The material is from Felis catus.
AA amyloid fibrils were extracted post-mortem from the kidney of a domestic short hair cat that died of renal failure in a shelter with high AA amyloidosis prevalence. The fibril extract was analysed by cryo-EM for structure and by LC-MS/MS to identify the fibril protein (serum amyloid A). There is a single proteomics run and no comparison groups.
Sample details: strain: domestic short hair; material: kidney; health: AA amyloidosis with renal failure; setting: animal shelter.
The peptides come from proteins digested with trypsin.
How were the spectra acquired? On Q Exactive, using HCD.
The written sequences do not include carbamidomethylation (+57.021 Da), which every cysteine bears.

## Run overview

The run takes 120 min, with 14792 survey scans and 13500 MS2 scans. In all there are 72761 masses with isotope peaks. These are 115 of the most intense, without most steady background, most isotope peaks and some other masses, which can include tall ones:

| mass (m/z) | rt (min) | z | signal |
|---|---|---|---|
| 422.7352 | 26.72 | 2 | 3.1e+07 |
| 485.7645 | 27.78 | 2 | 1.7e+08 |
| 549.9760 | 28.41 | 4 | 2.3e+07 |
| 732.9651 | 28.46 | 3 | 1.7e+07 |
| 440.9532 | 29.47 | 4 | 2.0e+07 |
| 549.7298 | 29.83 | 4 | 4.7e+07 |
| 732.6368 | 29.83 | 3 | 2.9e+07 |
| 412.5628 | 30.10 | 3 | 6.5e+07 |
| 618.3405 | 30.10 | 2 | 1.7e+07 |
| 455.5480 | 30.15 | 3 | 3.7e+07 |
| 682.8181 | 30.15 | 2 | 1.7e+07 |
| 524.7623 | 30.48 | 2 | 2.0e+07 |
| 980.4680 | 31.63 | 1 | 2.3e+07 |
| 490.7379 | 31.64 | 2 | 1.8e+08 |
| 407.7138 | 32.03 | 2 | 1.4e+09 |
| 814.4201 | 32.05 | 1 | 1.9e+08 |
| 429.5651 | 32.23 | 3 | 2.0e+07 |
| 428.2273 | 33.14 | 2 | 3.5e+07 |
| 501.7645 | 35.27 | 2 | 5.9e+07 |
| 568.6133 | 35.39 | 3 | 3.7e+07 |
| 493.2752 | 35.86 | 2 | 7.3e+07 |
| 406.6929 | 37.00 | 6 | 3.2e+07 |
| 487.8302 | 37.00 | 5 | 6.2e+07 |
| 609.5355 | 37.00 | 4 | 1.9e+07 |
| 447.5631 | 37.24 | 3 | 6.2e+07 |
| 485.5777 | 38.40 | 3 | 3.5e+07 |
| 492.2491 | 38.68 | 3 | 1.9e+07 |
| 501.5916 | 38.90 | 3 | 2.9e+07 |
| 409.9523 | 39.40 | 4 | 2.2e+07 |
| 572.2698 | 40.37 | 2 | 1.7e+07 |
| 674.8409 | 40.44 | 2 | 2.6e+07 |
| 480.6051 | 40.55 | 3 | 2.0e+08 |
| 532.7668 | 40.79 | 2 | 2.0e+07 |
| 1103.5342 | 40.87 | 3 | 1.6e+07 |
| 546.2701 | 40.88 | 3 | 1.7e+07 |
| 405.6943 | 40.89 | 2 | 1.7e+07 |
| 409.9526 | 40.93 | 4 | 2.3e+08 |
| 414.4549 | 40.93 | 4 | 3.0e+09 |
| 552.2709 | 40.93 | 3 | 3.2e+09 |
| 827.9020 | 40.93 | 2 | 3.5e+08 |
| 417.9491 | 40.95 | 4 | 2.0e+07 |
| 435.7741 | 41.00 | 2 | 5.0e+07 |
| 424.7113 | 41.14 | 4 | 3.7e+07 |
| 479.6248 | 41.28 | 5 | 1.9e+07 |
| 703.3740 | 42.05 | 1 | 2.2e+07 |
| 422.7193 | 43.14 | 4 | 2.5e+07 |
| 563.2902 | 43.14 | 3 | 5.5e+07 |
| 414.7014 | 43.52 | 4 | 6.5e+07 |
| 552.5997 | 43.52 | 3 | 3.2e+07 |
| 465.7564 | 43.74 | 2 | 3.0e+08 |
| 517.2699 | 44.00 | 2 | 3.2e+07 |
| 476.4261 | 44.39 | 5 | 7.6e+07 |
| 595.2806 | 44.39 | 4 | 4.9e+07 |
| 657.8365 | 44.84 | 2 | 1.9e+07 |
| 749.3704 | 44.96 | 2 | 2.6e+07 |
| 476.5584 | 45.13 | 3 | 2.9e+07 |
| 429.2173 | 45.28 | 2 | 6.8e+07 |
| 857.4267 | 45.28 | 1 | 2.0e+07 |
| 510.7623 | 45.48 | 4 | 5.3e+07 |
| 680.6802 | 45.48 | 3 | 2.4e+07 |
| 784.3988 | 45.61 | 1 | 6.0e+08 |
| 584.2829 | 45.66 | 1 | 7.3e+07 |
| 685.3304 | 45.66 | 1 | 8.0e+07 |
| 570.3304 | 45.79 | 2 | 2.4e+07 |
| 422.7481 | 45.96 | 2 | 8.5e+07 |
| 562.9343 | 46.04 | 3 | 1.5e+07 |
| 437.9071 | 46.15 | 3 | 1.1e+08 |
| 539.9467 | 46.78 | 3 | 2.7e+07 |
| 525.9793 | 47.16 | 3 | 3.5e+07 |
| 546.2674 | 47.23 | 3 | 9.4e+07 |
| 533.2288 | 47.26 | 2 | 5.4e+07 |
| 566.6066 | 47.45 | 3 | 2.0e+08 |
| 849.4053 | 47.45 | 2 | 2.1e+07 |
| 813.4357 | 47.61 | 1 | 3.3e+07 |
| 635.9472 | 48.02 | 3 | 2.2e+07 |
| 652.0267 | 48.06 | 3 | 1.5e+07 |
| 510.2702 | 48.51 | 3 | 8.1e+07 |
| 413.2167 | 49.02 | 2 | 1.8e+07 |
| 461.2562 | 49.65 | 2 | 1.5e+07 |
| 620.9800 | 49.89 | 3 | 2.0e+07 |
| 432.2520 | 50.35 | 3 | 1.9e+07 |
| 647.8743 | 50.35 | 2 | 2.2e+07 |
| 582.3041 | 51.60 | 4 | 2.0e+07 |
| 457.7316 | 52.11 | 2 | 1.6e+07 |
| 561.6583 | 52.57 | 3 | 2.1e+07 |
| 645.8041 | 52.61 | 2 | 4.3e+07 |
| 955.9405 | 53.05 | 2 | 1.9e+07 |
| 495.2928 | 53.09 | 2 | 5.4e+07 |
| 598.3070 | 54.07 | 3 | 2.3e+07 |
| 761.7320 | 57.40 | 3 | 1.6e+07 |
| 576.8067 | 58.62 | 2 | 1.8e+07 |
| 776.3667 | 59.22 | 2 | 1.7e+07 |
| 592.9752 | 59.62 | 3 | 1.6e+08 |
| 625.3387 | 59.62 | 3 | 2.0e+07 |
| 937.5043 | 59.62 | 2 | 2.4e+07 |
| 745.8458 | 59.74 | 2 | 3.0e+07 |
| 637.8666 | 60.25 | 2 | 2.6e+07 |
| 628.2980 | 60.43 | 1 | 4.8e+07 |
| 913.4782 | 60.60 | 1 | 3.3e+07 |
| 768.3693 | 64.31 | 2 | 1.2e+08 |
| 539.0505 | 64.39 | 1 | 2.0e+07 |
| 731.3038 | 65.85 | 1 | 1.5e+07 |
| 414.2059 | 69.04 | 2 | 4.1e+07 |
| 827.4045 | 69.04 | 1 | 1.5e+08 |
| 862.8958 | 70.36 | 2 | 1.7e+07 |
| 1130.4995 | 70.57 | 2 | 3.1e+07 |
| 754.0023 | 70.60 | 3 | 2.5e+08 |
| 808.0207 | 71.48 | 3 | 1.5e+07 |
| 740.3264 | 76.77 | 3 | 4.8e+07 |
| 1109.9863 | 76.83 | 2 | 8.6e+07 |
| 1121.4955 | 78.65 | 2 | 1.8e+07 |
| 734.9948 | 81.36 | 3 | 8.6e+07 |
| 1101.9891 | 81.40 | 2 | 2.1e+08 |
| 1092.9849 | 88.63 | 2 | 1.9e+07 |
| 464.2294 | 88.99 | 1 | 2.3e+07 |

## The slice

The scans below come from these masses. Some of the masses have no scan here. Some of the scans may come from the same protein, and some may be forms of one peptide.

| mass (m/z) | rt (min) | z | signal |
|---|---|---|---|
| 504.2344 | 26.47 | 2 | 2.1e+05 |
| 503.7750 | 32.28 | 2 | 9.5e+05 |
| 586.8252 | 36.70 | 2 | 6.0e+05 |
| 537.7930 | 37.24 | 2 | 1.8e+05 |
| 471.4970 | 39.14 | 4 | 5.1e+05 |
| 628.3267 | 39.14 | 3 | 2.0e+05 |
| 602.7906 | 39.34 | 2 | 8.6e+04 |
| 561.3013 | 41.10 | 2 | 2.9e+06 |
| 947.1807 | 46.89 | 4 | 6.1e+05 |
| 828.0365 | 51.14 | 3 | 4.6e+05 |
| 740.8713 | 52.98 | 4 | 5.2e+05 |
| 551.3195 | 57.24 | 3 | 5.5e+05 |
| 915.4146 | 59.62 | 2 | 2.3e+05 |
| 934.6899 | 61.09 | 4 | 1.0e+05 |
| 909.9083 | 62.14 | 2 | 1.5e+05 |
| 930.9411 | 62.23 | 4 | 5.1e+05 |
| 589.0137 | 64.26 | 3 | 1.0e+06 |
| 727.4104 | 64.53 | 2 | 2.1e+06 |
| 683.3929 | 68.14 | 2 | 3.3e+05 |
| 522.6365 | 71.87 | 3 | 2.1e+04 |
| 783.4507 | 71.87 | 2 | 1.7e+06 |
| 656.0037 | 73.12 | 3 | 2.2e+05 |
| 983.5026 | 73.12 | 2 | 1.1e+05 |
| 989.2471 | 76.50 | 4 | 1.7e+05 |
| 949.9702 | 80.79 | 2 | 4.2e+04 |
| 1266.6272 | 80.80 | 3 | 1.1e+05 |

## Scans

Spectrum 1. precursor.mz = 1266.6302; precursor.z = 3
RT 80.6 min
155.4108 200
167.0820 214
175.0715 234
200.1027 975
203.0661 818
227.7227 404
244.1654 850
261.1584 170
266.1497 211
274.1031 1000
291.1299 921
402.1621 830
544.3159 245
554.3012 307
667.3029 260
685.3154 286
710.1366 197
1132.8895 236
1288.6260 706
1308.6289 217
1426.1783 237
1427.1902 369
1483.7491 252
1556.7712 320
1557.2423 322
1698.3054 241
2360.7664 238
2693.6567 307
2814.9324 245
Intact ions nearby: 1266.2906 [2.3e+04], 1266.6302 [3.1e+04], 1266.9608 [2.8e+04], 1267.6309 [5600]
Peptide call: SDAQPSVFLFQPSLDELHTGSASIVCILNDFYPK as its M+2 isotope
Posterior probability: 0.60
Protein: Ig kappa chain (A0A291NH31), if the peptide is right
Ion assignments: a2 (175.0715), int(AQ) (200.1027), b2 (203.0661), y2 (244.1654), int(FL) (261.1584), b3 (274.1031), b4 (402.1621), int(PSVFL) (544.3159), y4 (554.3012), b7-H2O (667.3029), b7 (685.3154)

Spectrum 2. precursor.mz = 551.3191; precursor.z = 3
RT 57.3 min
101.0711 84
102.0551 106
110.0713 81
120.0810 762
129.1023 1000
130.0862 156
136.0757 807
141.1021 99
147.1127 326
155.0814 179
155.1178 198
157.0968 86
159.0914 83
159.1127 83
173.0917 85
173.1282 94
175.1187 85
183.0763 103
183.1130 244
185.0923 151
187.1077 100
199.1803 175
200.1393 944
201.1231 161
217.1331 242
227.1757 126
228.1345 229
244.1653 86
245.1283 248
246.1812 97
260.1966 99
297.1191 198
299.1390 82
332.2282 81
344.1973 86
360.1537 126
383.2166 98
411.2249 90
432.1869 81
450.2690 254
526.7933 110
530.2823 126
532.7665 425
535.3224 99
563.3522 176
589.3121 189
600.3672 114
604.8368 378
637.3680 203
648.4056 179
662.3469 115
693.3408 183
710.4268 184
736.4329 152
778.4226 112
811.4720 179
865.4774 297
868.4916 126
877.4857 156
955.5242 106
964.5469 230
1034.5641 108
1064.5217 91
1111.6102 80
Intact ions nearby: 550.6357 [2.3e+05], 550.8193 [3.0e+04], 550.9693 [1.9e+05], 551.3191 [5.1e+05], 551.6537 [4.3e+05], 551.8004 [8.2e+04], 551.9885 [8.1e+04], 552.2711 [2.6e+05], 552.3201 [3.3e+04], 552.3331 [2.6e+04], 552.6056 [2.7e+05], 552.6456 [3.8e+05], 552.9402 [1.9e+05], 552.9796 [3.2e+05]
Peptide call: AKLSLSPSGTFLGFVK
Posterior probability: 0.99
Protein: THD domain-containing protein (TNFSF13, A0ABI7Y1X9)
Ion assignments: imm. F (120.0810), y1-H2O (129.1023), y1-NH3 (130.0862), y1 (147.1127), b2-NH3 (183.1130), b2 (200.1393), y2 (246.1812), y4 (450.2690), y10^2 (526.7933), y5 (563.3522), b6 (600.3672), y6 (710.4268), y7 (811.4720), y8 (868.4916), y9 (955.5242), y10-H2O (1034.5641)

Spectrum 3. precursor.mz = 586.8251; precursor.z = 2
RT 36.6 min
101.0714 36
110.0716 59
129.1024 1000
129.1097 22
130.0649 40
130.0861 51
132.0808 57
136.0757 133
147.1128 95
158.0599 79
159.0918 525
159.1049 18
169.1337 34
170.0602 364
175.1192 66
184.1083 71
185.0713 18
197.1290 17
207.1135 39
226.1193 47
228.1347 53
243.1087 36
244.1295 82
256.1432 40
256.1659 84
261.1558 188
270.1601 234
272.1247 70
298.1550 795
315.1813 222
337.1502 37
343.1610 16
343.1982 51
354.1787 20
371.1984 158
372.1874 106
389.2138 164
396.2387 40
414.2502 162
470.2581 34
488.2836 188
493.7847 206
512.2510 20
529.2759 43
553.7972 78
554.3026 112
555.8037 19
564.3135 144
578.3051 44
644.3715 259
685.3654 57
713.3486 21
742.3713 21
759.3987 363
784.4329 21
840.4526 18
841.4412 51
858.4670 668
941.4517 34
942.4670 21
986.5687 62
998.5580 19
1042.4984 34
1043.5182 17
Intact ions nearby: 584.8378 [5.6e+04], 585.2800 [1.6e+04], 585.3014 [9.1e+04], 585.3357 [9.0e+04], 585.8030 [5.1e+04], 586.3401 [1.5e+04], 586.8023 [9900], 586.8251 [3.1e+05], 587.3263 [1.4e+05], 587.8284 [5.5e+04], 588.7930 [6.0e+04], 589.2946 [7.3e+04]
Peptide call: WKVDGVVQNK
Posterior probability: 0.99
Protein: Ig kappa chain (A0A291NH31)
Ion assignments: imm. Q (101.0714), y1-H2O (129.1024), y1-NH3 (130.0861), y1 (147.1128), imm. W (159.0918), int(VQ) (228.1347), int(QN) (243.1087), y2-NH3 (244.1295), int(GVV) (256.1659), y2 (261.1558), int(VDG) (272.1247), b2-NH3 (298.1550), b2 (315.1813), int(KVD) (343.1982), y7-H2O^2 (371.1984), y3-NH3 (372.1874), y3 (389.2138), b3-H2O (396.2387), b3 (414.2502), y4 (488.2836), y9^2 (493.7847), b4-NH3 (512.2510), b4 (529.2759), prec-NH3^2 (578.3051), y6 (644.3715), b6 (685.3654), y7-NH3 (742.3713), y7 (759.3987), b7 (784.4329), y8-H2O (840.4526), y8-NH3 (841.4412), y8 (858.4670), y9 (986.5687)

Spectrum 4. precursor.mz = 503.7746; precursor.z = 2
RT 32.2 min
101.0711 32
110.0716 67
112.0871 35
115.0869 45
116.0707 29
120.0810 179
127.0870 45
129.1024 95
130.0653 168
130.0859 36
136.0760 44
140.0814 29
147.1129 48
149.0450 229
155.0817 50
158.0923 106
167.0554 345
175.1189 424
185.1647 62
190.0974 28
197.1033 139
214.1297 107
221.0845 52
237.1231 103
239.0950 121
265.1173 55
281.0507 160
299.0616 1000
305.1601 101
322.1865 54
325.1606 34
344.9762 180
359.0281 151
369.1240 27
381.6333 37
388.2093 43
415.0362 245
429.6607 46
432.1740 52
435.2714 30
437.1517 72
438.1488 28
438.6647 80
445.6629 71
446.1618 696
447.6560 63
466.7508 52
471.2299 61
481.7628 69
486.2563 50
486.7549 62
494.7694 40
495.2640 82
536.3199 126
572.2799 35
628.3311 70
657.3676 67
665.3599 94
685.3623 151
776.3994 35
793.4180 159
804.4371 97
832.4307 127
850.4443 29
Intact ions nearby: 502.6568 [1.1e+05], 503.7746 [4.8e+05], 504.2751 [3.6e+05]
Peptide call: GRQETLFR
Posterior probability: 0.99
Protein: THD domain-containing protein (TNFSF13, A0ABI7Y1X9)
Ion assignments: imm. Q (101.0711), imm. R-NH3 (112.0871), imm. F (120.0810), y1-NH3 (158.0923), y1 (175.1189), b2-NH3 (197.1033), b2 (214.1297), y2-NH3 (305.1601), y2 (322.1865), b3-NH3 (325.1606), y6-H2O^2 (388.2093), y3 (435.2714), y7-NH3^2 (466.7508), b4 (471.2299), prec-H2O^2 (494.7694), prec-NH3^2 (495.2640), y4 (536.3199), b5 (572.2799), a6 (657.3676), y5 (665.3599), b6 (685.3623), y6-NH3 (776.3994), y6 (793.4180), a7 (804.4371), b7 (832.4307)

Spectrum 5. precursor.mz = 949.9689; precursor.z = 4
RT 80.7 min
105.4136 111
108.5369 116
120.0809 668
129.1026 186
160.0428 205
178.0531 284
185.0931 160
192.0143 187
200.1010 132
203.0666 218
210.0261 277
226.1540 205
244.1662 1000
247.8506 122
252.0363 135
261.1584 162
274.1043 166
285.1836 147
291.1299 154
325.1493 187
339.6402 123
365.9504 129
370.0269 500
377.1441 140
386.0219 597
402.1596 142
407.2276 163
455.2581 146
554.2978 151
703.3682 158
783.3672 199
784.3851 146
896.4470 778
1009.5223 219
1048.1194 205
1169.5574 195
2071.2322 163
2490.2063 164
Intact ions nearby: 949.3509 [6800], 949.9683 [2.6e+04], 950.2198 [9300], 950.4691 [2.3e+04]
Peptide call: SDAQPSVFLFQPSLDELHTGSASIVCILNDFYPK as its M+1 isotope
Posterior probability: 0.85
Could also be: SDAQPSVFLFQ[+0.9840]PSLDELHTGSASIVCILNDFYPK - 0.05
The 1 Da shift has two readings: isotope or deamidation.
Protein: Ig kappa chain (A0A291NH31)
Ion assignments (first sequence): imm. F (120.0809), y1-H2O (129.1026), int(PS) (185.0931), int(AQ) (200.1010), b2 (203.0666), y2-H2O (226.1540), y2 (244.1662), int(FL) (261.1584), b3 (274.1043), int(NDF) (377.1441), b4 (402.1596), y3 (407.2276), y4 (554.2978), y6 (783.3672), y7 (896.4470), y8 (1009.5223), y9 (1169.5574)

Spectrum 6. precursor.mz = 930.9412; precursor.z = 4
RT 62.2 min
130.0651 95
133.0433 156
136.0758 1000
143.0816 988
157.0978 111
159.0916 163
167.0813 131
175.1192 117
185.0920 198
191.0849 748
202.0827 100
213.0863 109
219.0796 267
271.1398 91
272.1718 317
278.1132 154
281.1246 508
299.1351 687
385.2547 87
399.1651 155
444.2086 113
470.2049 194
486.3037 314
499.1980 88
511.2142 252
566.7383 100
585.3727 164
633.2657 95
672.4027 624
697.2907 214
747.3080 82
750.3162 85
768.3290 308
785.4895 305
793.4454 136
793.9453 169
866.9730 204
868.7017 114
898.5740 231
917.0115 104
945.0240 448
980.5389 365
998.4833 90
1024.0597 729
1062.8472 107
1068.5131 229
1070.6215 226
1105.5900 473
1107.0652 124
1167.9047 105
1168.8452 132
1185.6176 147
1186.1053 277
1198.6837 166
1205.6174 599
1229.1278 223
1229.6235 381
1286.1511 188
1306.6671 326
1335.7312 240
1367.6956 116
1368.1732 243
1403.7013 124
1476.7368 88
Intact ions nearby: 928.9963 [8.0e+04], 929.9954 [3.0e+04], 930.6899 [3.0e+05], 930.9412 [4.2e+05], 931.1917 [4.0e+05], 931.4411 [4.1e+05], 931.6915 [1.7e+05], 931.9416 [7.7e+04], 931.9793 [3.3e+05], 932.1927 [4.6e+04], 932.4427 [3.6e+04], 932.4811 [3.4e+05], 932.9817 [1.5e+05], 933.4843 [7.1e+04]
Peptide call: SMPSNPDWAYNSCYSAGVFHLHQGDILSVTIPR as its M+1 isotope
Posterior probability: 0.98
Protein: THD domain-containing protein (TNFSF13, A0ABI7Y1X9)
Ion assignments: imm. C(cam) (133.0433), imm. Y (136.0758), int(GV) (157.0978), imm. W (159.0916), int(PS-H2O) (167.0813), y1 (175.1192), int(PS) (185.0920), a2 (191.0849), int(SN) (202.0827), int(PD) (213.0863), b2 (219.0796), y2 (272.1718), int(YN) (278.1132), int(PSN-H2O) (281.1246), int(PSN) (299.1351), y3 (385.2547), int(PDW) (399.1651), int(PDWA) (470.2049), y4 (486.3037), b5-H2O (499.1980), int(PSNPD) (511.2142), y5 (585.3727), int(PDWAY) (633.2657), y6 (672.4027), int(PSNPDW) (697.2907), int(PDWAYN) (747.3080), y7 (785.4895), y14^2 (793.4454), y14^2 iso1 (793.9453), y15^2 (866.9730), y8 (898.5740), y17^2 (945.0240), y18^2 (980.5389), y19^2 (1024.0597), y28^3 (1068.5131), y10 (1070.6215), y20^2 (1105.5900), y31^3 (1167.9047), y21^2 (1185.6176), y11 (1198.6837), y22^2 (1229.1278), y22^2 iso1 (1229.6235), y23^2 (1286.1511), y12 (1335.7312), y24^2 (1367.6956)

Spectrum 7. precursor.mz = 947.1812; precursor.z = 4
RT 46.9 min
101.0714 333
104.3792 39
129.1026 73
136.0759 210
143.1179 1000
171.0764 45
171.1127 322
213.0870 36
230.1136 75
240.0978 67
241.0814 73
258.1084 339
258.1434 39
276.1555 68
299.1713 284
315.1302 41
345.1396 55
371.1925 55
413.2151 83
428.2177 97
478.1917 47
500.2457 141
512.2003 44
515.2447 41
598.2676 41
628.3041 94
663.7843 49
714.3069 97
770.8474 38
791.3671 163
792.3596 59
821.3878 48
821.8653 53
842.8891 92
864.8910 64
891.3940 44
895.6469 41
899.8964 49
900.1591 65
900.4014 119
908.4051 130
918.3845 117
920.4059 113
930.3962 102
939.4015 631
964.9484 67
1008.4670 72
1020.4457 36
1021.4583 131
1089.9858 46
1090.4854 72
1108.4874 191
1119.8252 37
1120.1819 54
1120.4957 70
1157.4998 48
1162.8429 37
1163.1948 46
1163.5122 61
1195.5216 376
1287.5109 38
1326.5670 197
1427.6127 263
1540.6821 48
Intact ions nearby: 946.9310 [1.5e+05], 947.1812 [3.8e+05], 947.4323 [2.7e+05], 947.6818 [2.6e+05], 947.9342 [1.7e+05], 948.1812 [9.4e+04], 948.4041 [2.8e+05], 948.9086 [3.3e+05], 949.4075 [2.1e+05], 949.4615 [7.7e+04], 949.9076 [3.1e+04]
Peptide call: GIQESTTEQNSKDSTYSLSSTLTMSSTEYQSHEK as its M+1 isotope
Posterior probability: 0.98
Protein: Ig kappa chain (A0A291NH31)
Ion assignments: imm. Q (101.0714), y1-H2O (129.1026), imm. Y (136.0759), a2 (143.1179), b2 (171.1127), int(QE-CO) (230.1136), int(QE-H2O) (240.0978), int(QE) (258.1084), y2-H2O (258.1434), y2 (276.1555), b3 (299.1713), int(QES) (345.1396), int(IQE) (371.1925), y3 (413.2151), b4 (428.2177), y4 (500.2457), b5 (515.2447), y10^2 (598.2676), y5 (628.3041), y11^2 (663.7843), y12^2 (714.3069), y13^2 (770.8474), y6 (791.3671), y15^2 (864.8910), y16-NH3^2 (899.8964), y16-NH3^2 iso1 (900.4014), y16^2 (908.4051), y7 (920.4059), y17^2 (964.9484), y18^2 (1008.4670), b19-NH3^2 (1020.4457), y8 (1021.4583), y19^2 (1089.9858), y9-H2O (1090.4854), y9 (1108.4874), y30^3 (1119.8252), b11-H2O (1157.4998), y31^3 (1162.8429), y10 (1195.5216), y11 (1326.5670), y12 (1427.6127), y13 (1540.6821)

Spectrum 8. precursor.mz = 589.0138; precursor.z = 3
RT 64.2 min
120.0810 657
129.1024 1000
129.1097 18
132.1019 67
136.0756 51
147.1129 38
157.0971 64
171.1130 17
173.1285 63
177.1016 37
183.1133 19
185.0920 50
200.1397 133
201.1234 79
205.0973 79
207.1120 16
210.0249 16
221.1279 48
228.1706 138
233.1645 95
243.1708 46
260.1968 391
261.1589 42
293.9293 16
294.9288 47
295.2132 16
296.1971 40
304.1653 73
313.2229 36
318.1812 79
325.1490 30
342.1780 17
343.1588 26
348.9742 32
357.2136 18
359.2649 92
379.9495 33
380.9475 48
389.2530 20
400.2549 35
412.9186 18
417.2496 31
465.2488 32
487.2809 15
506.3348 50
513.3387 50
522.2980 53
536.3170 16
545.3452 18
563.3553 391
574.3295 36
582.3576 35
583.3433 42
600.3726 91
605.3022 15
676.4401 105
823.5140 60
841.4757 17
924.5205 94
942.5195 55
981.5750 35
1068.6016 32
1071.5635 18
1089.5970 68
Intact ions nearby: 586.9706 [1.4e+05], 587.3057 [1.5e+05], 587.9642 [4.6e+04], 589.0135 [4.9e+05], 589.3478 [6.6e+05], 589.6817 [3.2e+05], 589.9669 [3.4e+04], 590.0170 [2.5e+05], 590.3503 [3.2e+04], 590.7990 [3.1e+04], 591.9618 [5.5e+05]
Against scan 2, the neutral mass is about 113.08 Da heavier. The peaks in common include that scan's b2 and b6. Moved by the same mass: scan 2's y1 to 260.1968 (y2 here), y2 to 359.2649 (y3 here), y4 to 563.3553 (y5 here), y5 to 676.4401 (y6 here), y6 to 823.5140 (y7 here).
Peptide call: AKLSLSPSGTFLGFVKL
Posterior probability: 0.99
Protein: THD domain-containing protein (TNFSF13, A0ABI7Y1X9)
Ion assignments: imm. F (120.0810), y1 (132.1019), int(SP-CO) (157.0971), int(LG) (171.1130), int(LS-CO) (173.1285), int(GF-CO) (177.1016), b2-NH3 (183.1133), int(SP) (185.0920), b2 (200.1397), int(LS) (201.1234), int(GF) (205.0973), int(VK) (228.1706), int(FL-CO) (233.1645), y2-NH3 (243.1708), y2 (260.1968), int(FL) (261.1589), b3-H2O (295.2132), b3-NH3 (296.1971), int(GFV) (304.1653), b3 (313.2229), int(FLG) (318.1812), int(PSGT) (343.1588), y3 (359.2649), b4 (400.2549), int(LGFV) (417.2496), int(FLGF) (465.2488), y4 (506.3348), b5 (513.3387), y5 (563.3553), y11-H2O^2 (574.3295), b6-H2O (582.3576), b6 (600.3726), y6 (676.4401), y7 (823.5140), b9 (841.4757), b10-H2O (924.5205), b10 (942.5195), y9 (981.5750), y10 (1068.6016), b11 (1089.5970)

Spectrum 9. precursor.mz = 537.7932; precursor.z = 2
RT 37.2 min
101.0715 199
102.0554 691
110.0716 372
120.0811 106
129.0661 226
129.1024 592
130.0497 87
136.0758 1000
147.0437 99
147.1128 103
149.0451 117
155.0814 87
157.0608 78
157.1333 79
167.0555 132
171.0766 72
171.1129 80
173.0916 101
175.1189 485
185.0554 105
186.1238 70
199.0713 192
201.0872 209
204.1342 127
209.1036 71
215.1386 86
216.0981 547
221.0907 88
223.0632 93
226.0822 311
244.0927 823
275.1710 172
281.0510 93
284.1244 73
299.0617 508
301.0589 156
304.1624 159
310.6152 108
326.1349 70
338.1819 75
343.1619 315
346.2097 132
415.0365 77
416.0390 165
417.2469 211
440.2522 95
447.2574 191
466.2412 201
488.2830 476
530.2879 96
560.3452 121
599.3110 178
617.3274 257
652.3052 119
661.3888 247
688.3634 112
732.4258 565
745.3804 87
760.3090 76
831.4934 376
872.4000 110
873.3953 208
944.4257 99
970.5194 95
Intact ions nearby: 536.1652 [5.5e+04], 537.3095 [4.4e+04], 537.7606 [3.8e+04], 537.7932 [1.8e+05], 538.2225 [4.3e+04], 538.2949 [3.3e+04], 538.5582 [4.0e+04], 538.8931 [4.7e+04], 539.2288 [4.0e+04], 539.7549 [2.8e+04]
Peptide call: NEVATLTAAGK
Posterior probability: 0.99
Protein: ATP synthase subunit gamma (ATP5F1C, A0ABI7YGW2)
Ion assignments: imm. E (102.0554), y1-H2O (129.1024), y1 (147.1128), y2-H2O (186.1238), y2 (204.1342), a2 (216.0981), b2-H2O (226.0822), b2 (244.0927), y3 (275.1710), b3-NH3 (326.1349), b3 (343.1619), y4 (346.2097), y5 (447.2574), y6 (560.3452), y7 (661.3888), y8 (732.4258), y9 (831.4934)

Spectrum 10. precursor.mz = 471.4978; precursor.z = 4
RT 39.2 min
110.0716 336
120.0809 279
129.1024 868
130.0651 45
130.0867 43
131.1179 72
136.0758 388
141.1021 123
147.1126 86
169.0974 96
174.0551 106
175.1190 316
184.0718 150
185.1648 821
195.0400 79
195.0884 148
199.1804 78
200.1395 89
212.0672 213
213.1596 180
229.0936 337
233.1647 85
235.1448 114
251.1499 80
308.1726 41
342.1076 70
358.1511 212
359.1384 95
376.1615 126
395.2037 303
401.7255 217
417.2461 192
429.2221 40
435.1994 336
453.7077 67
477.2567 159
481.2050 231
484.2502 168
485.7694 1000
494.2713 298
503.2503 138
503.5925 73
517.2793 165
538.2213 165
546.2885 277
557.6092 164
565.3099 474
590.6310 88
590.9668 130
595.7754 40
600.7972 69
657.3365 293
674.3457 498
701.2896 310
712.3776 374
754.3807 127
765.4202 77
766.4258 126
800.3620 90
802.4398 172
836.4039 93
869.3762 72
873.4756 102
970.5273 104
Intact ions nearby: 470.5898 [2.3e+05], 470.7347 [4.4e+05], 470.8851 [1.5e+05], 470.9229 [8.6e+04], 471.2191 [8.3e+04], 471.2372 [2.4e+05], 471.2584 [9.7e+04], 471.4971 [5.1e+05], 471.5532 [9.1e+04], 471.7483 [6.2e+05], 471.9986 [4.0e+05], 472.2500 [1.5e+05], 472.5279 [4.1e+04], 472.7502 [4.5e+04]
Peptide call: IVYGHLDDPAKQEIER
Posterior probability: 0.99
Protein: Aconitate hydratase, mitochondrial (ACO2, A0ABI8ADN6)
Ion assignments: imm. H (110.0716), imm. Y (136.0758), int(PA-CO) (141.1021), int(PA) (169.0974), y1 (175.1190), a2 (185.1648), int(GH) (195.0884), int(AK) (200.1395), b2 (213.1596), int(HL) (251.1499), int(GHL) (308.1726), int(YGH) (358.1511), y6^2 (401.7255), y3 (417.2461), y8-NH3^2 (477.2567), int(HLDD) (481.2050), y12^3 (484.2502), y8^2 (485.7694), y13^3 (503.2503), y4 (546.2885), y14^3 (557.6092), y15^3 (590.6310), y15^3 iso1 (590.9668), y10^2 (600.7972), y11^2 (657.3365), y5 (674.3457), y13^2 (754.3807), y6 (802.4398), y7 (873.4756), y8 (970.5273)

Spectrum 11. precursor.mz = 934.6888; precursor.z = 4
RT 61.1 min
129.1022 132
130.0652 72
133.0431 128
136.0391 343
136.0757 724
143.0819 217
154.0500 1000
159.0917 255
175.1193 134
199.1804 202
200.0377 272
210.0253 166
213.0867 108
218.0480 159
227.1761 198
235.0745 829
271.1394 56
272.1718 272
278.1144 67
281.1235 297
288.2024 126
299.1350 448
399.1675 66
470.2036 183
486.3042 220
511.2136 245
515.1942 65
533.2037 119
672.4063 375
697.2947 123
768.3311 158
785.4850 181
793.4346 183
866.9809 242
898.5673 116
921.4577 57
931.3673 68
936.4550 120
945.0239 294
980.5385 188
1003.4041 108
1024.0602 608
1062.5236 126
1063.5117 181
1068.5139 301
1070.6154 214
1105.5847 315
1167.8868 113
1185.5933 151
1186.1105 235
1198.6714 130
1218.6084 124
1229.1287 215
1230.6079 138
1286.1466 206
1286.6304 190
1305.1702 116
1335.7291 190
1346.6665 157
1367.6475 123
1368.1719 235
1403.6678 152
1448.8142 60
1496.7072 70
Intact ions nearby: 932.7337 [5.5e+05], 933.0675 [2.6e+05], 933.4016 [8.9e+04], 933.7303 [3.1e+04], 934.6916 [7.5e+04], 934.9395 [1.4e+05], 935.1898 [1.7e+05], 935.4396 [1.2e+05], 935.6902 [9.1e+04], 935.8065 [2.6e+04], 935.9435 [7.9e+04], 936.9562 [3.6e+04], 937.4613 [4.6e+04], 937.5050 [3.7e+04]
Peptide call: SM[+15.9949]PSNPDWAYNSCYSAGVFHLHQGDILSVTIPR
Posterior probability: 0.99
Protein: THD domain-containing protein (TNFSF13, A0ABI7Y1X9)
Ion assignments: imm. C(cam) (133.0431), imm. Y (136.0757), imm. W (159.0917), y1 (175.1193), int(IL-CO) (199.1804), int(PD) (213.0867), int(IL) (227.1761), b2 (235.0745), y2 (272.1718), int(YN) (278.1144), int(PSN-H2O) (281.1235), int(PSN) (299.1350), int(PDW) (399.1675), int(PDWA) (470.2036), y4 (486.3042), int(PSNPD) (511.2136), b5-H2O (515.1942), b5 (533.2037), y6 (672.4063), int(PSNPDW) (697.2947), y7 (785.4850), y14^2 (793.4346), y15^2 (866.9809), y8 (898.5673), b8 (931.3673), y17^2 (945.0239), y18^2 (980.5385), y19^2 (1024.0602), y28^3 (1068.5139), y10 (1070.6154), y20^2 (1105.5847), y31^3 (1167.8868), y21^2 (1185.5933), y11 (1198.6714), y22^2 (1229.1287), y23^2 (1286.1466), y12 (1335.7291), y24^2 (1367.6475), y13 (1448.8142)

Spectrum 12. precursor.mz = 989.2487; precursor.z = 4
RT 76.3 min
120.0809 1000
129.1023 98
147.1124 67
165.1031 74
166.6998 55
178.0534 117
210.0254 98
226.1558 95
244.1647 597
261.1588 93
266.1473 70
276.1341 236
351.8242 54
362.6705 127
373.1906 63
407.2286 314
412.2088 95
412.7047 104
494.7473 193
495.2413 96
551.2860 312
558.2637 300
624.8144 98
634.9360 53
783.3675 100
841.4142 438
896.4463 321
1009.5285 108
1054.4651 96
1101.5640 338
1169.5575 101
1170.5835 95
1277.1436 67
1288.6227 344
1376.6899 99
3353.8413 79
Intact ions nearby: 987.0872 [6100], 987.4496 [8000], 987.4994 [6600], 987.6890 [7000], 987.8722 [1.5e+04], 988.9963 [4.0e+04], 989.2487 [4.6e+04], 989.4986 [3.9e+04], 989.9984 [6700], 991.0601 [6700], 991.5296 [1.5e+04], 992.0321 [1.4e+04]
Peptide call: RSDAQPSVFLFQPSLDELHTGSASIVCILNDFYPK as its M+2 isotope
Posterior probability: 0.90
Protein: Ig kappa chain (A0A291NH31)
Ion assignments: imm. F (120.0809), y1-H2O (129.1023), y1 (147.1124), y2-H2O (226.1558), y2 (244.1647), int(FL) (261.1588), int(FQ) (276.1341), b7-H2O^2 (362.6705), int(IVC) (373.1906), y3 (407.2286), b8-H2O^2 (412.2088), b8-NH3^2 (412.7047), b9^2 (494.7473), b10^2 (551.2860), b5 (558.2637), b11^2 (624.8144), y6 (783.3675), b8 (841.4142), y7 (896.4463), y8 (1009.5285), b10 (1101.5640), y9 (1169.5575), y23^2 (1288.6227), b12 (1376.6899)

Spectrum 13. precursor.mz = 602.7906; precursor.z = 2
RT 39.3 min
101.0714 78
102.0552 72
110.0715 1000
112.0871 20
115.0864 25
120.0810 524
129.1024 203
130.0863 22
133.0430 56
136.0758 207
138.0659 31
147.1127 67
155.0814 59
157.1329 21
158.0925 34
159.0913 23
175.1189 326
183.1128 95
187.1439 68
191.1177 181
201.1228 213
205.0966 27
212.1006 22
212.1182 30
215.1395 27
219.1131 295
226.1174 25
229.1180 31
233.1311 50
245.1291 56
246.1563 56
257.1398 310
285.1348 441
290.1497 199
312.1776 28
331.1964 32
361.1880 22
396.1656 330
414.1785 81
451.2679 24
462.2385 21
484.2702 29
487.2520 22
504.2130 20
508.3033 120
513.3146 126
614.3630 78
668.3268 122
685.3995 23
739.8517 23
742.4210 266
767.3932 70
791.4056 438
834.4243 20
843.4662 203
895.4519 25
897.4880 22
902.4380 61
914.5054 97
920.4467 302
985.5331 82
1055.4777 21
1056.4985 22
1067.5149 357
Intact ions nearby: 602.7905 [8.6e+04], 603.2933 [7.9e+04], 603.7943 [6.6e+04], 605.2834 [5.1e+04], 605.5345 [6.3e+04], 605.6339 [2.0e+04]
Peptide call: HFEPNEYIR
Posterior probability: 0.99
Protein: Aconitate hydratase, mitochondrial (ACO2, A0ABI8ADN6)
Ion assignments: imm. E (102.0552), imm. H (110.0715), imm. R-NH3 (112.0871), imm. F (120.0810), imm. Y (136.0758), y1-NH3 (158.0925), y1 (175.1189), a2 (257.1398), b2 (285.1348), b3-H2O (396.1656), b3 (414.1785), y3 (451.2679), int(PNEY) (504.2130), y6 (791.4056), y7-H2O (902.4380), y7 (920.4467), y8 (1067.5149)

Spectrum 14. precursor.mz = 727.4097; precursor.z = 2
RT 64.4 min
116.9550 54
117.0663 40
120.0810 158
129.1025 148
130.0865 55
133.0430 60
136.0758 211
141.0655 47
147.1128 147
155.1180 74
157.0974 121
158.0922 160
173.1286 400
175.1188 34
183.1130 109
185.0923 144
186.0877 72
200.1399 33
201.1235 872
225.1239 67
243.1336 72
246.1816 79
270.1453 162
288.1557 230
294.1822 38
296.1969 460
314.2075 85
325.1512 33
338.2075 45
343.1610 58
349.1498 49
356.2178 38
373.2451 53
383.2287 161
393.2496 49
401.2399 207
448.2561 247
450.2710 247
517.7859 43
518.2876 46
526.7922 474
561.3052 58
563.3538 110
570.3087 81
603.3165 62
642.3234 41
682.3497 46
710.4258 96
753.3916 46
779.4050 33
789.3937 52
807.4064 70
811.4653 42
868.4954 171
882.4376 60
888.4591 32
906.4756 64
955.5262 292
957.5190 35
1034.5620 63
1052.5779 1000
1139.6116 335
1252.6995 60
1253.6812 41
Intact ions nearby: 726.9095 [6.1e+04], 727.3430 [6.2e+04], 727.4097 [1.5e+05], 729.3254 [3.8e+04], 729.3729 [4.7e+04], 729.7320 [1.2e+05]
Peptide call: LSLSPSGTFLGFVK as its M+1 isotope
Posterior probability: 0.99
Protein: THD domain-containing protein (TNFSF13, A0ABI7Y1X9)
Ion assignments: imm. F (120.0810), y1-H2O (129.1025), y1-NH3 (130.0865), y1 (147.1128), int(SP-CO) (157.0974), a2 (173.1286), b2-H2O (183.1130), int(SP) (185.0923), b2 (201.1235), y2 (246.1816), int(SLS-H2O) (270.1453), int(SLS) (288.1557), b3-H2O (296.1969), b3 (314.2075), int(PSGT) (343.1610), a4 (373.2451), b4-H2O (383.2287), y3 (393.2496), b4 (401.2399), y4 (450.2710), y10-H2O^2 (517.7859), y10-H2O^2 iso1 (518.2876), y10^2 (526.7922), y11-H2O^2 (561.3052), y5 (563.3538), y11^2 (570.3087), int(PSGTFL) (603.3165), y6 (710.4258), y7 (811.4653), y8 (868.4954), y9 (955.5262), y10-H2O (1034.5620), y10 (1052.5779), y11 (1139.6116), y12 (1252.6995)

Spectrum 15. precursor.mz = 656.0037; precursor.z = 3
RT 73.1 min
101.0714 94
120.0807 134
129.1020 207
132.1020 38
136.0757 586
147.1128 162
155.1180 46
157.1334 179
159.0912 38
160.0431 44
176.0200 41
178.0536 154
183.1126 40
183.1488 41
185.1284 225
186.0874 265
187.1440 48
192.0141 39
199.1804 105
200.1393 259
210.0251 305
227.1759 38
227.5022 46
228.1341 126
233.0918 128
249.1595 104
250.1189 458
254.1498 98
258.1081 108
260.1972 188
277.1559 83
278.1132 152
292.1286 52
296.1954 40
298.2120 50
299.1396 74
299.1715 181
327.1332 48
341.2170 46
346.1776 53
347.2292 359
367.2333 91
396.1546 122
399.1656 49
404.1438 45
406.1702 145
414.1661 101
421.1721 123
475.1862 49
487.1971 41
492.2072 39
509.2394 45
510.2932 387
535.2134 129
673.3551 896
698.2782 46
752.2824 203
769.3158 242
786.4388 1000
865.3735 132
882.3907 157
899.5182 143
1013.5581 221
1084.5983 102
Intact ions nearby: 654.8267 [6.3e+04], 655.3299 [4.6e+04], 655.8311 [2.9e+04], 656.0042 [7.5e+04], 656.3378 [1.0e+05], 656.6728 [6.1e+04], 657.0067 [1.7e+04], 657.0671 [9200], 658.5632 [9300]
Peptide call: NYQEYALANIIYYSLK
Posterior probability: 0.99
Protein: ATP synthase subunit gamma (ATP5F1C, A0ABI7YGW2)
Ion assignments: imm. Q (101.0714), y1-H2O (129.1020), imm. Y (136.0757), y1 (147.1128), int(AL-CO) (157.1334), int(AL) (185.1284), int(AN) (186.0874), int(II-CO) (199.1804), int(NI-CO) (200.1393), int(II) (227.1759), int(NI) (228.1341), int(IY-CO) (249.1595), a2 (250.1189), int(QE) (258.1081), y2 (260.1972), int(IY) (277.1559), b2 (278.1132), int(YQ) (292.1286), int(YY-CO) (299.1396), int(LAN) (299.1715), int(YY) (327.1332), int(NII) (341.2170), y3 (347.2292), int(YYS-H2O) (396.1546), b3 (406.1702), int(YYS) (414.1661), int(YQE) (421.1721), int(QEYA) (492.2072), y4 (510.2932), b4 (535.2134), y5 (673.3551), b5 (698.2782), b6-NH3 (752.2824), b6 (769.3158), y6 (786.4388), b7-NH3 (865.3735), b7 (882.3907), y7 (899.5182), y8 (1013.5581), y9 (1084.5983)

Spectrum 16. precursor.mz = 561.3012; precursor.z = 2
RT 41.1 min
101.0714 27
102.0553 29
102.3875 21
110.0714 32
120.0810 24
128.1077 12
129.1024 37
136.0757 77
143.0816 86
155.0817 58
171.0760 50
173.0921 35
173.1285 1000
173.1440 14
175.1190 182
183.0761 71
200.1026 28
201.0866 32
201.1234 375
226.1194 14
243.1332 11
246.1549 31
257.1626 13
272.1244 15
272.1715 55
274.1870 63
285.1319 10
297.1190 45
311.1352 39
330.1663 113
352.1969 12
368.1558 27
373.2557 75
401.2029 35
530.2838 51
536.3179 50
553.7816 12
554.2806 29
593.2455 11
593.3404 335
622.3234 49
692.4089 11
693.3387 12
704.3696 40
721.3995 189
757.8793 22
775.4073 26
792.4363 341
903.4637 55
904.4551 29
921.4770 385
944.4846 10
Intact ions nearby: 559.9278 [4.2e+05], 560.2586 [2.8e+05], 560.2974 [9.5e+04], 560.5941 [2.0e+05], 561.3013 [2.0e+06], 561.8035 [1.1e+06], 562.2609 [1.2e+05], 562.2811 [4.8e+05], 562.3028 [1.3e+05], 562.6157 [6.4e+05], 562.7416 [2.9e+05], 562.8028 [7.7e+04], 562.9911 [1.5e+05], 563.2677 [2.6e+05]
Peptide call: SLEAQGYVVR
Posterior probability: 0.99
Protein: THD domain-containing protein (TNFSF13, A0ABI7Y1X9)
Ion assignments: imm. Q (101.0714), imm. E (102.0553), imm. Y (136.0757), int(EA-CO) (173.0921), a2 (173.1285), y1 (175.1190), int(EA-H2O) (183.0761), int(AQ) (200.1026), int(EA) (201.0866), b2 (201.1234), int(LE) (243.1332), y2-NH3 (257.1626), y2 (274.1870), b3 (330.1663), y3 (373.2557), b4 (401.2029), y4 (536.3179), y5 (593.3404), y6-NH3 (704.3696), y6 (721.3995), y7-NH3 (775.4073), y7 (792.4363), y8-H2O (903.4637), y8-NH3 (904.4551), y8 (921.4770)

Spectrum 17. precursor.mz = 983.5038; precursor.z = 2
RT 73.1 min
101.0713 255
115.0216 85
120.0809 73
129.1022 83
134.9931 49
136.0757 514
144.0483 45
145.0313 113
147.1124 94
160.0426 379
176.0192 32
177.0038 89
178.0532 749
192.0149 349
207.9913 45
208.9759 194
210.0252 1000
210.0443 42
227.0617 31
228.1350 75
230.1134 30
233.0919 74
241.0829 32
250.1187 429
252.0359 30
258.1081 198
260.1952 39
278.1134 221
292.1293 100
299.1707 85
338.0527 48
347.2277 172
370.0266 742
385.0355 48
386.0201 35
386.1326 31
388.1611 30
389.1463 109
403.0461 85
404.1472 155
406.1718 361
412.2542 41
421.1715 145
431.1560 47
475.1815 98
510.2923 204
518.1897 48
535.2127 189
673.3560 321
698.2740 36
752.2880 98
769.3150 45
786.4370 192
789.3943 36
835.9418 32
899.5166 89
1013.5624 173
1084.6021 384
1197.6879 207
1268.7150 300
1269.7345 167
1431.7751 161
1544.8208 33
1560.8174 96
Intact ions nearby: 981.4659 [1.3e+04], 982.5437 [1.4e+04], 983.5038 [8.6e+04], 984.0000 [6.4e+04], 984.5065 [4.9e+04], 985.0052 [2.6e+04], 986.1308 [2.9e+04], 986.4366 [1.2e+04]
Same neutral mass as scan 15, at another charge and at about the same time. Shared peaks include scan 15's y2, y3, y4, y5, y6, y7, y8 and y9.
Peptide call: NYQEYALANIIYYSLK
Posterior probability: 0.99
Protein: ATP synthase subunit gamma (ATP5F1C, A0ABI7YGW2)
Ion assignments: imm. Q (101.0713), y1-H2O (129.1022), imm. Y (136.0757), y1 (147.1124), int(NI) (228.1350), int(QE-CO) (230.1134), a2 (250.1187), int(QE) (258.1081), y2 (260.1952), b2 (278.1134), int(YQ) (292.1293), int(LAN) (299.1707), y3 (347.2277), b3-H2O (388.1611), b3-NH3 (389.1463), b3 (406.1718), int(LANI) (412.2542), int(YQE) (421.1715), y4 (510.2923), b4-NH3 (518.1897), b4 (535.2127), y5 (673.3560), b5 (698.2740), b6-NH3 (752.2880), b6 (769.3150), y6 (786.4370), y14-H2O^2 (835.9418), y7 (899.5166), y8 (1013.5624), y9 (1084.6021), y10 (1197.6879), y11 (1268.7150), y12 (1431.7751), y13 (1560.8174)

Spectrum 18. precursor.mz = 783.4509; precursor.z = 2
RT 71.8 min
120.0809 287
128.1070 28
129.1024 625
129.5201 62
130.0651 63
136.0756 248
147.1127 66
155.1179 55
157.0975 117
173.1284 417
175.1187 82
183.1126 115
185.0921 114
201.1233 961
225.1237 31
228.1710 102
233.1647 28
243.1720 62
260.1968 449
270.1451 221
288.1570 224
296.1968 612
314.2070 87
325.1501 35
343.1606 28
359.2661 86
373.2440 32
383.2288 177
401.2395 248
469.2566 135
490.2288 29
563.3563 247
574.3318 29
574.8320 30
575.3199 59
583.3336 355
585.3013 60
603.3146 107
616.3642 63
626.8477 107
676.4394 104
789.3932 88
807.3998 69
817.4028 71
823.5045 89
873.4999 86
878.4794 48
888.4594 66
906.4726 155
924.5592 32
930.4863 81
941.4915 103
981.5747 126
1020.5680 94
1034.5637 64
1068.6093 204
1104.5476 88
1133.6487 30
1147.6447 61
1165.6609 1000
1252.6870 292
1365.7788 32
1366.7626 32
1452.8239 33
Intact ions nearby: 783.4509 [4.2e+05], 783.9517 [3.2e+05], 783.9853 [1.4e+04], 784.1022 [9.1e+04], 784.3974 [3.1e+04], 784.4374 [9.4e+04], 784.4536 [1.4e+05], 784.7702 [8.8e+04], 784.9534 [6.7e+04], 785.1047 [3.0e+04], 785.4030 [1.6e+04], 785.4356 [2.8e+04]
Against scan 8, the neutral mass is about 199.13 Da lighter. Shared peaks include that scan's y2, y3, y5, y6, y7, y9 and y10. Moved by the same mass: scan 8's b4 to 201.1233 (b2 here), b5 to 314.2070 (b3 here), b6 to 401.2395 (b4 here).
Peptide call: LSLSPSGTFLGFVKL
Posterior probability: 0.99
Protein: THD domain-containing protein (TNFSF13, A0ABI7Y1X9)
Ion assignments: imm. F (120.0809), int(SP-CO) (157.0975), a2 (173.1284), b2-H2O (183.1126), int(SP) (185.0921), b2 (201.1233), int(VK) (228.1710), y2-NH3 (243.1720), y2 (260.1968), int(SLS-H2O) (270.1451), int(SLS) (288.1570), b3-H2O (296.1968), b3 (314.2070), int(PSGT) (343.1606), y3 (359.2661), a4 (373.2440), b4-H2O (383.2288), b4 (401.2395), int(PSGTF) (490.2288), y5 (563.3563), y11-H2O^2 (574.3318), y11-H2O^2 iso1 (574.8320), y11^2 (583.3336), int(PSGTFL) (603.3146), y12^2 (626.8477), y6 (676.4394), y7 (823.5045), y8 (924.5592), y9 (981.5747), y10 (1068.6093), y11-H2O (1147.6447), y11 (1165.6609), y12 (1252.6870), y13 (1365.7788)

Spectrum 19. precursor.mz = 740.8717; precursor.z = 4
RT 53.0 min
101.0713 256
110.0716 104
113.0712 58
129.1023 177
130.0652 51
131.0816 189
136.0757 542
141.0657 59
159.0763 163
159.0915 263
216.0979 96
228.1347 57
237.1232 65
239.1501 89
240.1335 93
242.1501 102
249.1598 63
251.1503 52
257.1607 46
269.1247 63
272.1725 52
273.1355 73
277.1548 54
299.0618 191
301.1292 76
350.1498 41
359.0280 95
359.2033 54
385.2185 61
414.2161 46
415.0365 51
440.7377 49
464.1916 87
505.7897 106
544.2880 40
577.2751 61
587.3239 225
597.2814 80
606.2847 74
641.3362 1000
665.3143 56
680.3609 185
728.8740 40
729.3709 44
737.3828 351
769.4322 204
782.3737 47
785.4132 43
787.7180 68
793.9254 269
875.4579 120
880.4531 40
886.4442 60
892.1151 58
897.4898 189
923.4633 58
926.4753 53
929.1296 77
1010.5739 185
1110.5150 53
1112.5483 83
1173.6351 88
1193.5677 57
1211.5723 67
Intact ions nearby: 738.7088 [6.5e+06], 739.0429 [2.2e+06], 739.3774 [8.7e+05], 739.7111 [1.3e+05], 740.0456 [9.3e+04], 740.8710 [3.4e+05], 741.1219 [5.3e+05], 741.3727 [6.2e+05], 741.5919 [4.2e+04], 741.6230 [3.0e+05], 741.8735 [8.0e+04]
Peptide call: ASQSLLHSDGNTYLNWYLQKPGQSPR
Posterior probability: 0.99
Protein: Ig kappa chain (A0A291NH31)
Ion assignments: imm. Q (101.0713), imm. H (110.0716), a2 (131.0816), imm. Y (136.0757), b2-H2O (141.0657), b2 (159.0763), imm. W (159.0915), int(SQ) (216.0979), int(LN) (228.1347), int(LQ) (242.1501), int(YL-CO) (249.1598), int(LH) (251.1503), int(QK) (257.1607), b3-H2O (269.1247), y2 (272.1725), int(NW-CO) (273.1355), int(YL) (277.1548), int(NW) (301.1292), int(WY) (350.1498), y3 (359.2033), y7^2 (385.2185), int(LNW) (414.2161), y8-NH3^2 (440.7377), int(NWY) (464.1916), y9^2 (505.7897), y5 (544.2880), int(YLNW) (577.2751), y10^2 (587.3239), b12-H2O^2 (597.2814), b12^2 (606.2847), y6 (641.3362), y11^2 (680.3609), y12-NH3^2 (728.8740), y12-NH3^2 iso1 (729.3709), y7 (769.4322), y13-NH3^2 (785.4132), y20^3 (787.7180), y13^2 (793.9254), y14^2 (875.4579), y23^3 (892.1151), y8 (897.4898), y9 (1010.5739), b11 (1110.5150), y19^2 (1112.5483), y10 (1173.6351), b12 (1211.5723)

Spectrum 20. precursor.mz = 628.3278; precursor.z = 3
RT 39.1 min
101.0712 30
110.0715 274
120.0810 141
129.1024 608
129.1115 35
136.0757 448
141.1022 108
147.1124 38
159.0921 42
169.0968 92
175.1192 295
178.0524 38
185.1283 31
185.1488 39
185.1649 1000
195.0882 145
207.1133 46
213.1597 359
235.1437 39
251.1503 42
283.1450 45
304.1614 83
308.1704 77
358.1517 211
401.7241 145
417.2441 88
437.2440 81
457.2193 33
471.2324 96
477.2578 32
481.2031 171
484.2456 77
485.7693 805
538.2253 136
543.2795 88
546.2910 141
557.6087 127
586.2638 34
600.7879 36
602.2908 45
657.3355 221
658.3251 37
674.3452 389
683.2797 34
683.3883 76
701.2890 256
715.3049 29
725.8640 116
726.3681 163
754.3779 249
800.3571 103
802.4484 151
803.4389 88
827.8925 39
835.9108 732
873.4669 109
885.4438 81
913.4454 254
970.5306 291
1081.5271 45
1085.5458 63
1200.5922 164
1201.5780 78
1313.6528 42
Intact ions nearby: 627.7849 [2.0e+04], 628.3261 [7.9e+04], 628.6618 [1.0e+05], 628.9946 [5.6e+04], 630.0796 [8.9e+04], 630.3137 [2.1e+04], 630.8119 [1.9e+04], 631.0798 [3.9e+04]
Same neutral mass as scan 10, at another charge and at about the same time. Shared peaks include that scan's y6^2, y7, y8, y8^2, y10^2, y11^2, y13^2 and y14^3.
Peptide call: IVYGHLDDPAKQEIER
Posterior probability: 0.99
Protein: Aconitate hydratase, mitochondrial (ACO2, A0ABI8ADN6)
Ion assignments: imm. Q (101.0712), imm. H (110.0715), imm. Y (136.0757), int(PA-CO) (141.1022), int(PA) (169.0968), y1 (175.1192), a2 (185.1649), int(GH) (195.0882), b2 (213.1597), int(HL) (251.1503), y2 (304.1614), int(GHL) (308.1704), int(YGH) (358.1517), y6^2 (401.7241), y3 (417.2441), y7^2 (437.2440), b8^2 (457.2193), int(YGHL) (471.2324), y8-NH3^2 (477.2578), int(HLDD) (481.2031), y8^2 (485.7693), y9^2 (543.2795), y4 (546.2910), y14^3 (557.6087), y10^2 (600.7879), y11^2 (657.3355), y5 (674.3452), b6 (683.3883), y12^2 (725.8640), y12^2 iso1 (726.3681), y13^2 (754.3779), y6 (802.4484), y14^2 (835.9108), y7 (873.4669), y15^2 (885.4438), b8 (913.4454), y8 (970.5306), b10 (1081.5271), y9 (1085.5458), y10 (1200.5922), y11 (1313.6528)

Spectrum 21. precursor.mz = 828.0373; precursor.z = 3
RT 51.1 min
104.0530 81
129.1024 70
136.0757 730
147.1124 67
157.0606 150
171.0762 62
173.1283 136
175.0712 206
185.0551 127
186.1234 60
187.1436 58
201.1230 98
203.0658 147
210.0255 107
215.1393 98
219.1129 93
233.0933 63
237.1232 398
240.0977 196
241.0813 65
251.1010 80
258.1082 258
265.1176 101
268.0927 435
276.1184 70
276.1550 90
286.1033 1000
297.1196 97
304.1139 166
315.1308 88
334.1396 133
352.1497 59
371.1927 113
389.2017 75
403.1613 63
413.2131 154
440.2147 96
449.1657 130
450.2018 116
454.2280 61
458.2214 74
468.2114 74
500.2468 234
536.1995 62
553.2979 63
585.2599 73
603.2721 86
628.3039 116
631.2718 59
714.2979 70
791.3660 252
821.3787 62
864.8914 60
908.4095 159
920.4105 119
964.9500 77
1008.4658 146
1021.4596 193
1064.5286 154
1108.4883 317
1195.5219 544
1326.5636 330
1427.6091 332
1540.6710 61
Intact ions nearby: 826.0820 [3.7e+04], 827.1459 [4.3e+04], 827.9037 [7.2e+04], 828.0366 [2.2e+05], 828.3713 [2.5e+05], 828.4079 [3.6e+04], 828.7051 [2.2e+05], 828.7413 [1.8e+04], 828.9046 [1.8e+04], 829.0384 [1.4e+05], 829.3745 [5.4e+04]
Peptide call: DSTYSLSSTLTMSSTEYQSHEK
Posterior probability: 0.99
Protein: Ig kappa chain (A0A291NH31)
Ion assignments: imm. M (104.0530), y1-H2O (129.1024), imm. Y (136.0757), y1 (147.1124), int(SL-CO) (173.1283), a2 (175.0712), b2-H2O (185.0551), int(TL-CO) (187.1436), int(SL) (201.1230), b2 (203.0658), int(TL) (215.1393), int(TM) (233.0933), int(TY-CO) (237.1232), int(YS) (251.1010), int(TY) (265.1176), a3 (276.1184), y2 (276.1550), b3-H2O (286.1033), b3 (304.1139), int(STY-H2O) (334.1396), int(STY) (352.1497), int(LSST) (389.2017), y3 (413.2131), b4-H2O (449.1657), y4 (500.2468), b5-H2O (536.1995), y5 (628.3039), y6 (791.3660), y14^2 (821.3787), y15^2 (864.8914), y16^2 (908.4095), y7 (920.4105), y17^2 (964.9500), y18^2 (1008.4658), y8 (1021.4596), y9 (1108.4883), y10 (1195.5219), y11 (1326.5636), y12 (1427.6091)

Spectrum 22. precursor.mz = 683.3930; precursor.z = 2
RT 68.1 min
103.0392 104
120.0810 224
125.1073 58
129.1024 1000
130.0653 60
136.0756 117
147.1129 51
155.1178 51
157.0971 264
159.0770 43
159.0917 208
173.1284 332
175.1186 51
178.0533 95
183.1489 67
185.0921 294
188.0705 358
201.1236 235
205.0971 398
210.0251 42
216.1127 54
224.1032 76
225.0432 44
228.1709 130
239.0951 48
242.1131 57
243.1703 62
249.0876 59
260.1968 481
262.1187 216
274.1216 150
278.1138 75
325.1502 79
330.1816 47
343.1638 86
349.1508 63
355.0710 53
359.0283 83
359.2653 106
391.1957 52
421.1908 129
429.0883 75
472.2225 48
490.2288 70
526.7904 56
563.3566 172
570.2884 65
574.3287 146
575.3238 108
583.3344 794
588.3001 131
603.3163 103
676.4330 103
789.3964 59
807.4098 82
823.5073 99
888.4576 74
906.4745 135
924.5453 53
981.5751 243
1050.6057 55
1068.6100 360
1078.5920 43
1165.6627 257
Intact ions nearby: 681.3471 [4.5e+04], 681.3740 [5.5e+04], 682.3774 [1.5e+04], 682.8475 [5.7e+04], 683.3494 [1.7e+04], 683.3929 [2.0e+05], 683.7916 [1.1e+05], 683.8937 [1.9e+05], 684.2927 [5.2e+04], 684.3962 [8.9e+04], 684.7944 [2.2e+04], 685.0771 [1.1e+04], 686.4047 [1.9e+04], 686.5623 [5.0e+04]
Compared with scan 18, the neutral mass is about 200.12 Da lighter. Shared peaks include that scan's y3, y5, y6, y7, y9, y10, y11 and y11^2.
Peptide call: LSPSGTFLGFVKL
Posterior probability: 0.99
Protein: THD domain-containing protein (TNFSF13, A0ABI7Y1X9)
Ion assignments: imm. F (120.0810), a2 (173.1284), b2 (201.1236), int(PSG-H2O) (224.1032), int(PSG) (242.1131), y2-NH3 (243.1703), y2 (260.1968), int(PSGT) (343.1638), y3 (359.2653), int(PSGTF) (490.2288), y5 (563.3566), y11-H2O^2 (574.3287), y11^2 (583.3344), int(PSGTFL) (603.3163), y6 (676.4330), y7 (823.5073), y9 (981.5751), y10-H2O (1050.6057), y10 (1068.6100), y11 (1165.6627)

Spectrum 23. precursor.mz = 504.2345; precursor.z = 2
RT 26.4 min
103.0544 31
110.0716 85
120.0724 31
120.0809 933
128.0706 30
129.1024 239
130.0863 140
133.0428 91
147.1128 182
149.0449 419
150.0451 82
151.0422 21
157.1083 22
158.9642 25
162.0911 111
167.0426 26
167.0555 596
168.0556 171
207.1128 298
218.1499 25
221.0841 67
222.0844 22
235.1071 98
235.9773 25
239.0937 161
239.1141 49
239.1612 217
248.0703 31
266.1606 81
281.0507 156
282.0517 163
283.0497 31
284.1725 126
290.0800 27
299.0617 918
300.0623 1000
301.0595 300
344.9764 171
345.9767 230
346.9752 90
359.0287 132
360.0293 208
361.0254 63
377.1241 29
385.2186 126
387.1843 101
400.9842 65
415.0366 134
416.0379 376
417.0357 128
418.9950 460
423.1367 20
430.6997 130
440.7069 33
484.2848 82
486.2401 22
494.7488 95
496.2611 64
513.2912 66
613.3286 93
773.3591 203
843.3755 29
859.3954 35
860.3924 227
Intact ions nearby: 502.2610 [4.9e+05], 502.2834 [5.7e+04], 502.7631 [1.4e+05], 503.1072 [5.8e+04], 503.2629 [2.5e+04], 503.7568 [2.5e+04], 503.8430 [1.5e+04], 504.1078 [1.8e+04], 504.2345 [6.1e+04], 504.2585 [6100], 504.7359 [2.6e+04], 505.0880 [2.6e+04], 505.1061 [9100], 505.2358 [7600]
Peptide call: FSCEVTHK
Posterior probability: 0.99
Protein: Ig kappa chain (A0A291NH31)
Ion assignments: imm. H (110.0716), imm. F (120.0809), y1-H2O (129.1024), y1-NH3 (130.0863), imm. C(cam) (133.0428), y1 (147.1128), a2 (207.1128), b2 (235.1071), y2-H2O (266.1606), y2 (284.1725), b3-H2O (377.1241), y3 (385.2186), y6^2 (387.1843), y7^2 (430.6997), y4 (484.2848), y5 (613.3286), y6 (773.3591), y7 (860.3924)

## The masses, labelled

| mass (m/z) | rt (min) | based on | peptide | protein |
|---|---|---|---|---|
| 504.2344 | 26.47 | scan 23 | FSCEVTHK | Ig kappa chain (A0A291NH31) |
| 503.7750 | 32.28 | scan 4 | GRQETLFR | TNFSF13 |
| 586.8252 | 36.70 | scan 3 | WKVDGVVQNK | Ig kappa chain (A0A291NH31) |
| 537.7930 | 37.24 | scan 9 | NEVATLTAAGK | ATP5F1C |
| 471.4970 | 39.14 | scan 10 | IVYGHLDDPAKQEIER | ACO2 |
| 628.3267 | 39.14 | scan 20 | IVYGHLDDPAKQEIER | ACO2 |
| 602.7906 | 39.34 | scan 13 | HFEPNEYIR | ACO2 |
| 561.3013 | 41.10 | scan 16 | SLEAQGYVVR | TNFSF13 |
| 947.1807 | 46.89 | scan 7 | GIQESTTEQNSKDSTYSLSSTLTMSSTEYQSHEK as its M+1 isotope | Ig kappa chain (A0A291NH31) |
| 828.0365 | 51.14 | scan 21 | DSTYSLSSTLTMSSTEYQSHEK | Ig kappa chain (A0A291NH31) |
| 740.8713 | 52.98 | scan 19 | ASQSLLHSDGNTYLNWYLQKPGQSPR | Ig kappa chain (A0A291NH31) |
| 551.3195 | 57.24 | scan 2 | AKLSLSPSGTFLGFVK | TNFSF13 |
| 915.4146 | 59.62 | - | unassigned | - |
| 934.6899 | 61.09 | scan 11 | SM[+15.9949]PSNPDWAYNSCYSAGVFHLHQGDILSVTIPR | TNFSF13 |
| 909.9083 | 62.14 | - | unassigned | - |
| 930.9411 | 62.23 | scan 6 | SMPSNPDWAYNSCYSAGVFHLHQGDILSVTIPR as its M+1 isotope | TNFSF13 |
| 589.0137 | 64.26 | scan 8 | AKLSLSPSGTFLGFVKL | TNFSF13 |
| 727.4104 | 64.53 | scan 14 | LSLSPSGTFLGFVK as its M+1 isotope | TNFSF13 |
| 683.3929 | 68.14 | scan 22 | LSPSGTFLGFVKL | TNFSF13 |
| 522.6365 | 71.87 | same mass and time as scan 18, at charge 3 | LSLSPSGTFLGFVKL | TNFSF13 |
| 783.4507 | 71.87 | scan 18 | LSLSPSGTFLGFVKL | TNFSF13 |
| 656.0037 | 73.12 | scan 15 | NYQEYALANIIYYSLK | ATP5F1C |
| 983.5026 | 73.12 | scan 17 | NYQEYALANIIYYSLK | ATP5F1C |
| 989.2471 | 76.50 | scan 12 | RSDAQPSVFLFQPSLDELHTGSASIVCILNDFYPK as its M+2 isotope | Ig kappa chain (A0A291NH31) |
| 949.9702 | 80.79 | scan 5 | SDAQPSVFLFQPSLDELHTGSASIVCILNDFYPK as its M+1 isotope | Ig kappa chain (A0A291NH31) |
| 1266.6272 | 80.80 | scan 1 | SDAQPSVFLFQPSLDELHTGSASIVCILNDFYPK as its M+2 isotope (uncertain) | Ig kappa chain (A0A291NH31), if the peptide is right |

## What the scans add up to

- Scans 2, 4, 6, 8, 11, 14, 16, 18 and 22: 8 peptides of THD domain-containing protein (TNFSF13, A0ABI7Y1X9). These scans cover residues 197-206, 238-245, 249-281 and 284-300 of its 300 residues.
- Scans 3, 5, 7, 12, 19, 21 and 23: 7 peptides of Ig kappa chain (A0A291NH31). These scans cover residues 45-70, 133-167 and 173-224 of its 242 residues. Scan 1 may belong here too.
- Scans 9, 15 and 17: 2 peptides of ATP synthase subunit gamma (ATP5F1C, A0ABI7YGW2). These scans cover residues 116-126 and 228-243 of its 298 residues.
- Scans 10, 13 and 20: 2 peptides of Aconitate hydratase, mitochondrial (ACO2, A0ABI8ADN6). These scans cover residues 43-51 and 76-91 of its 788 residues.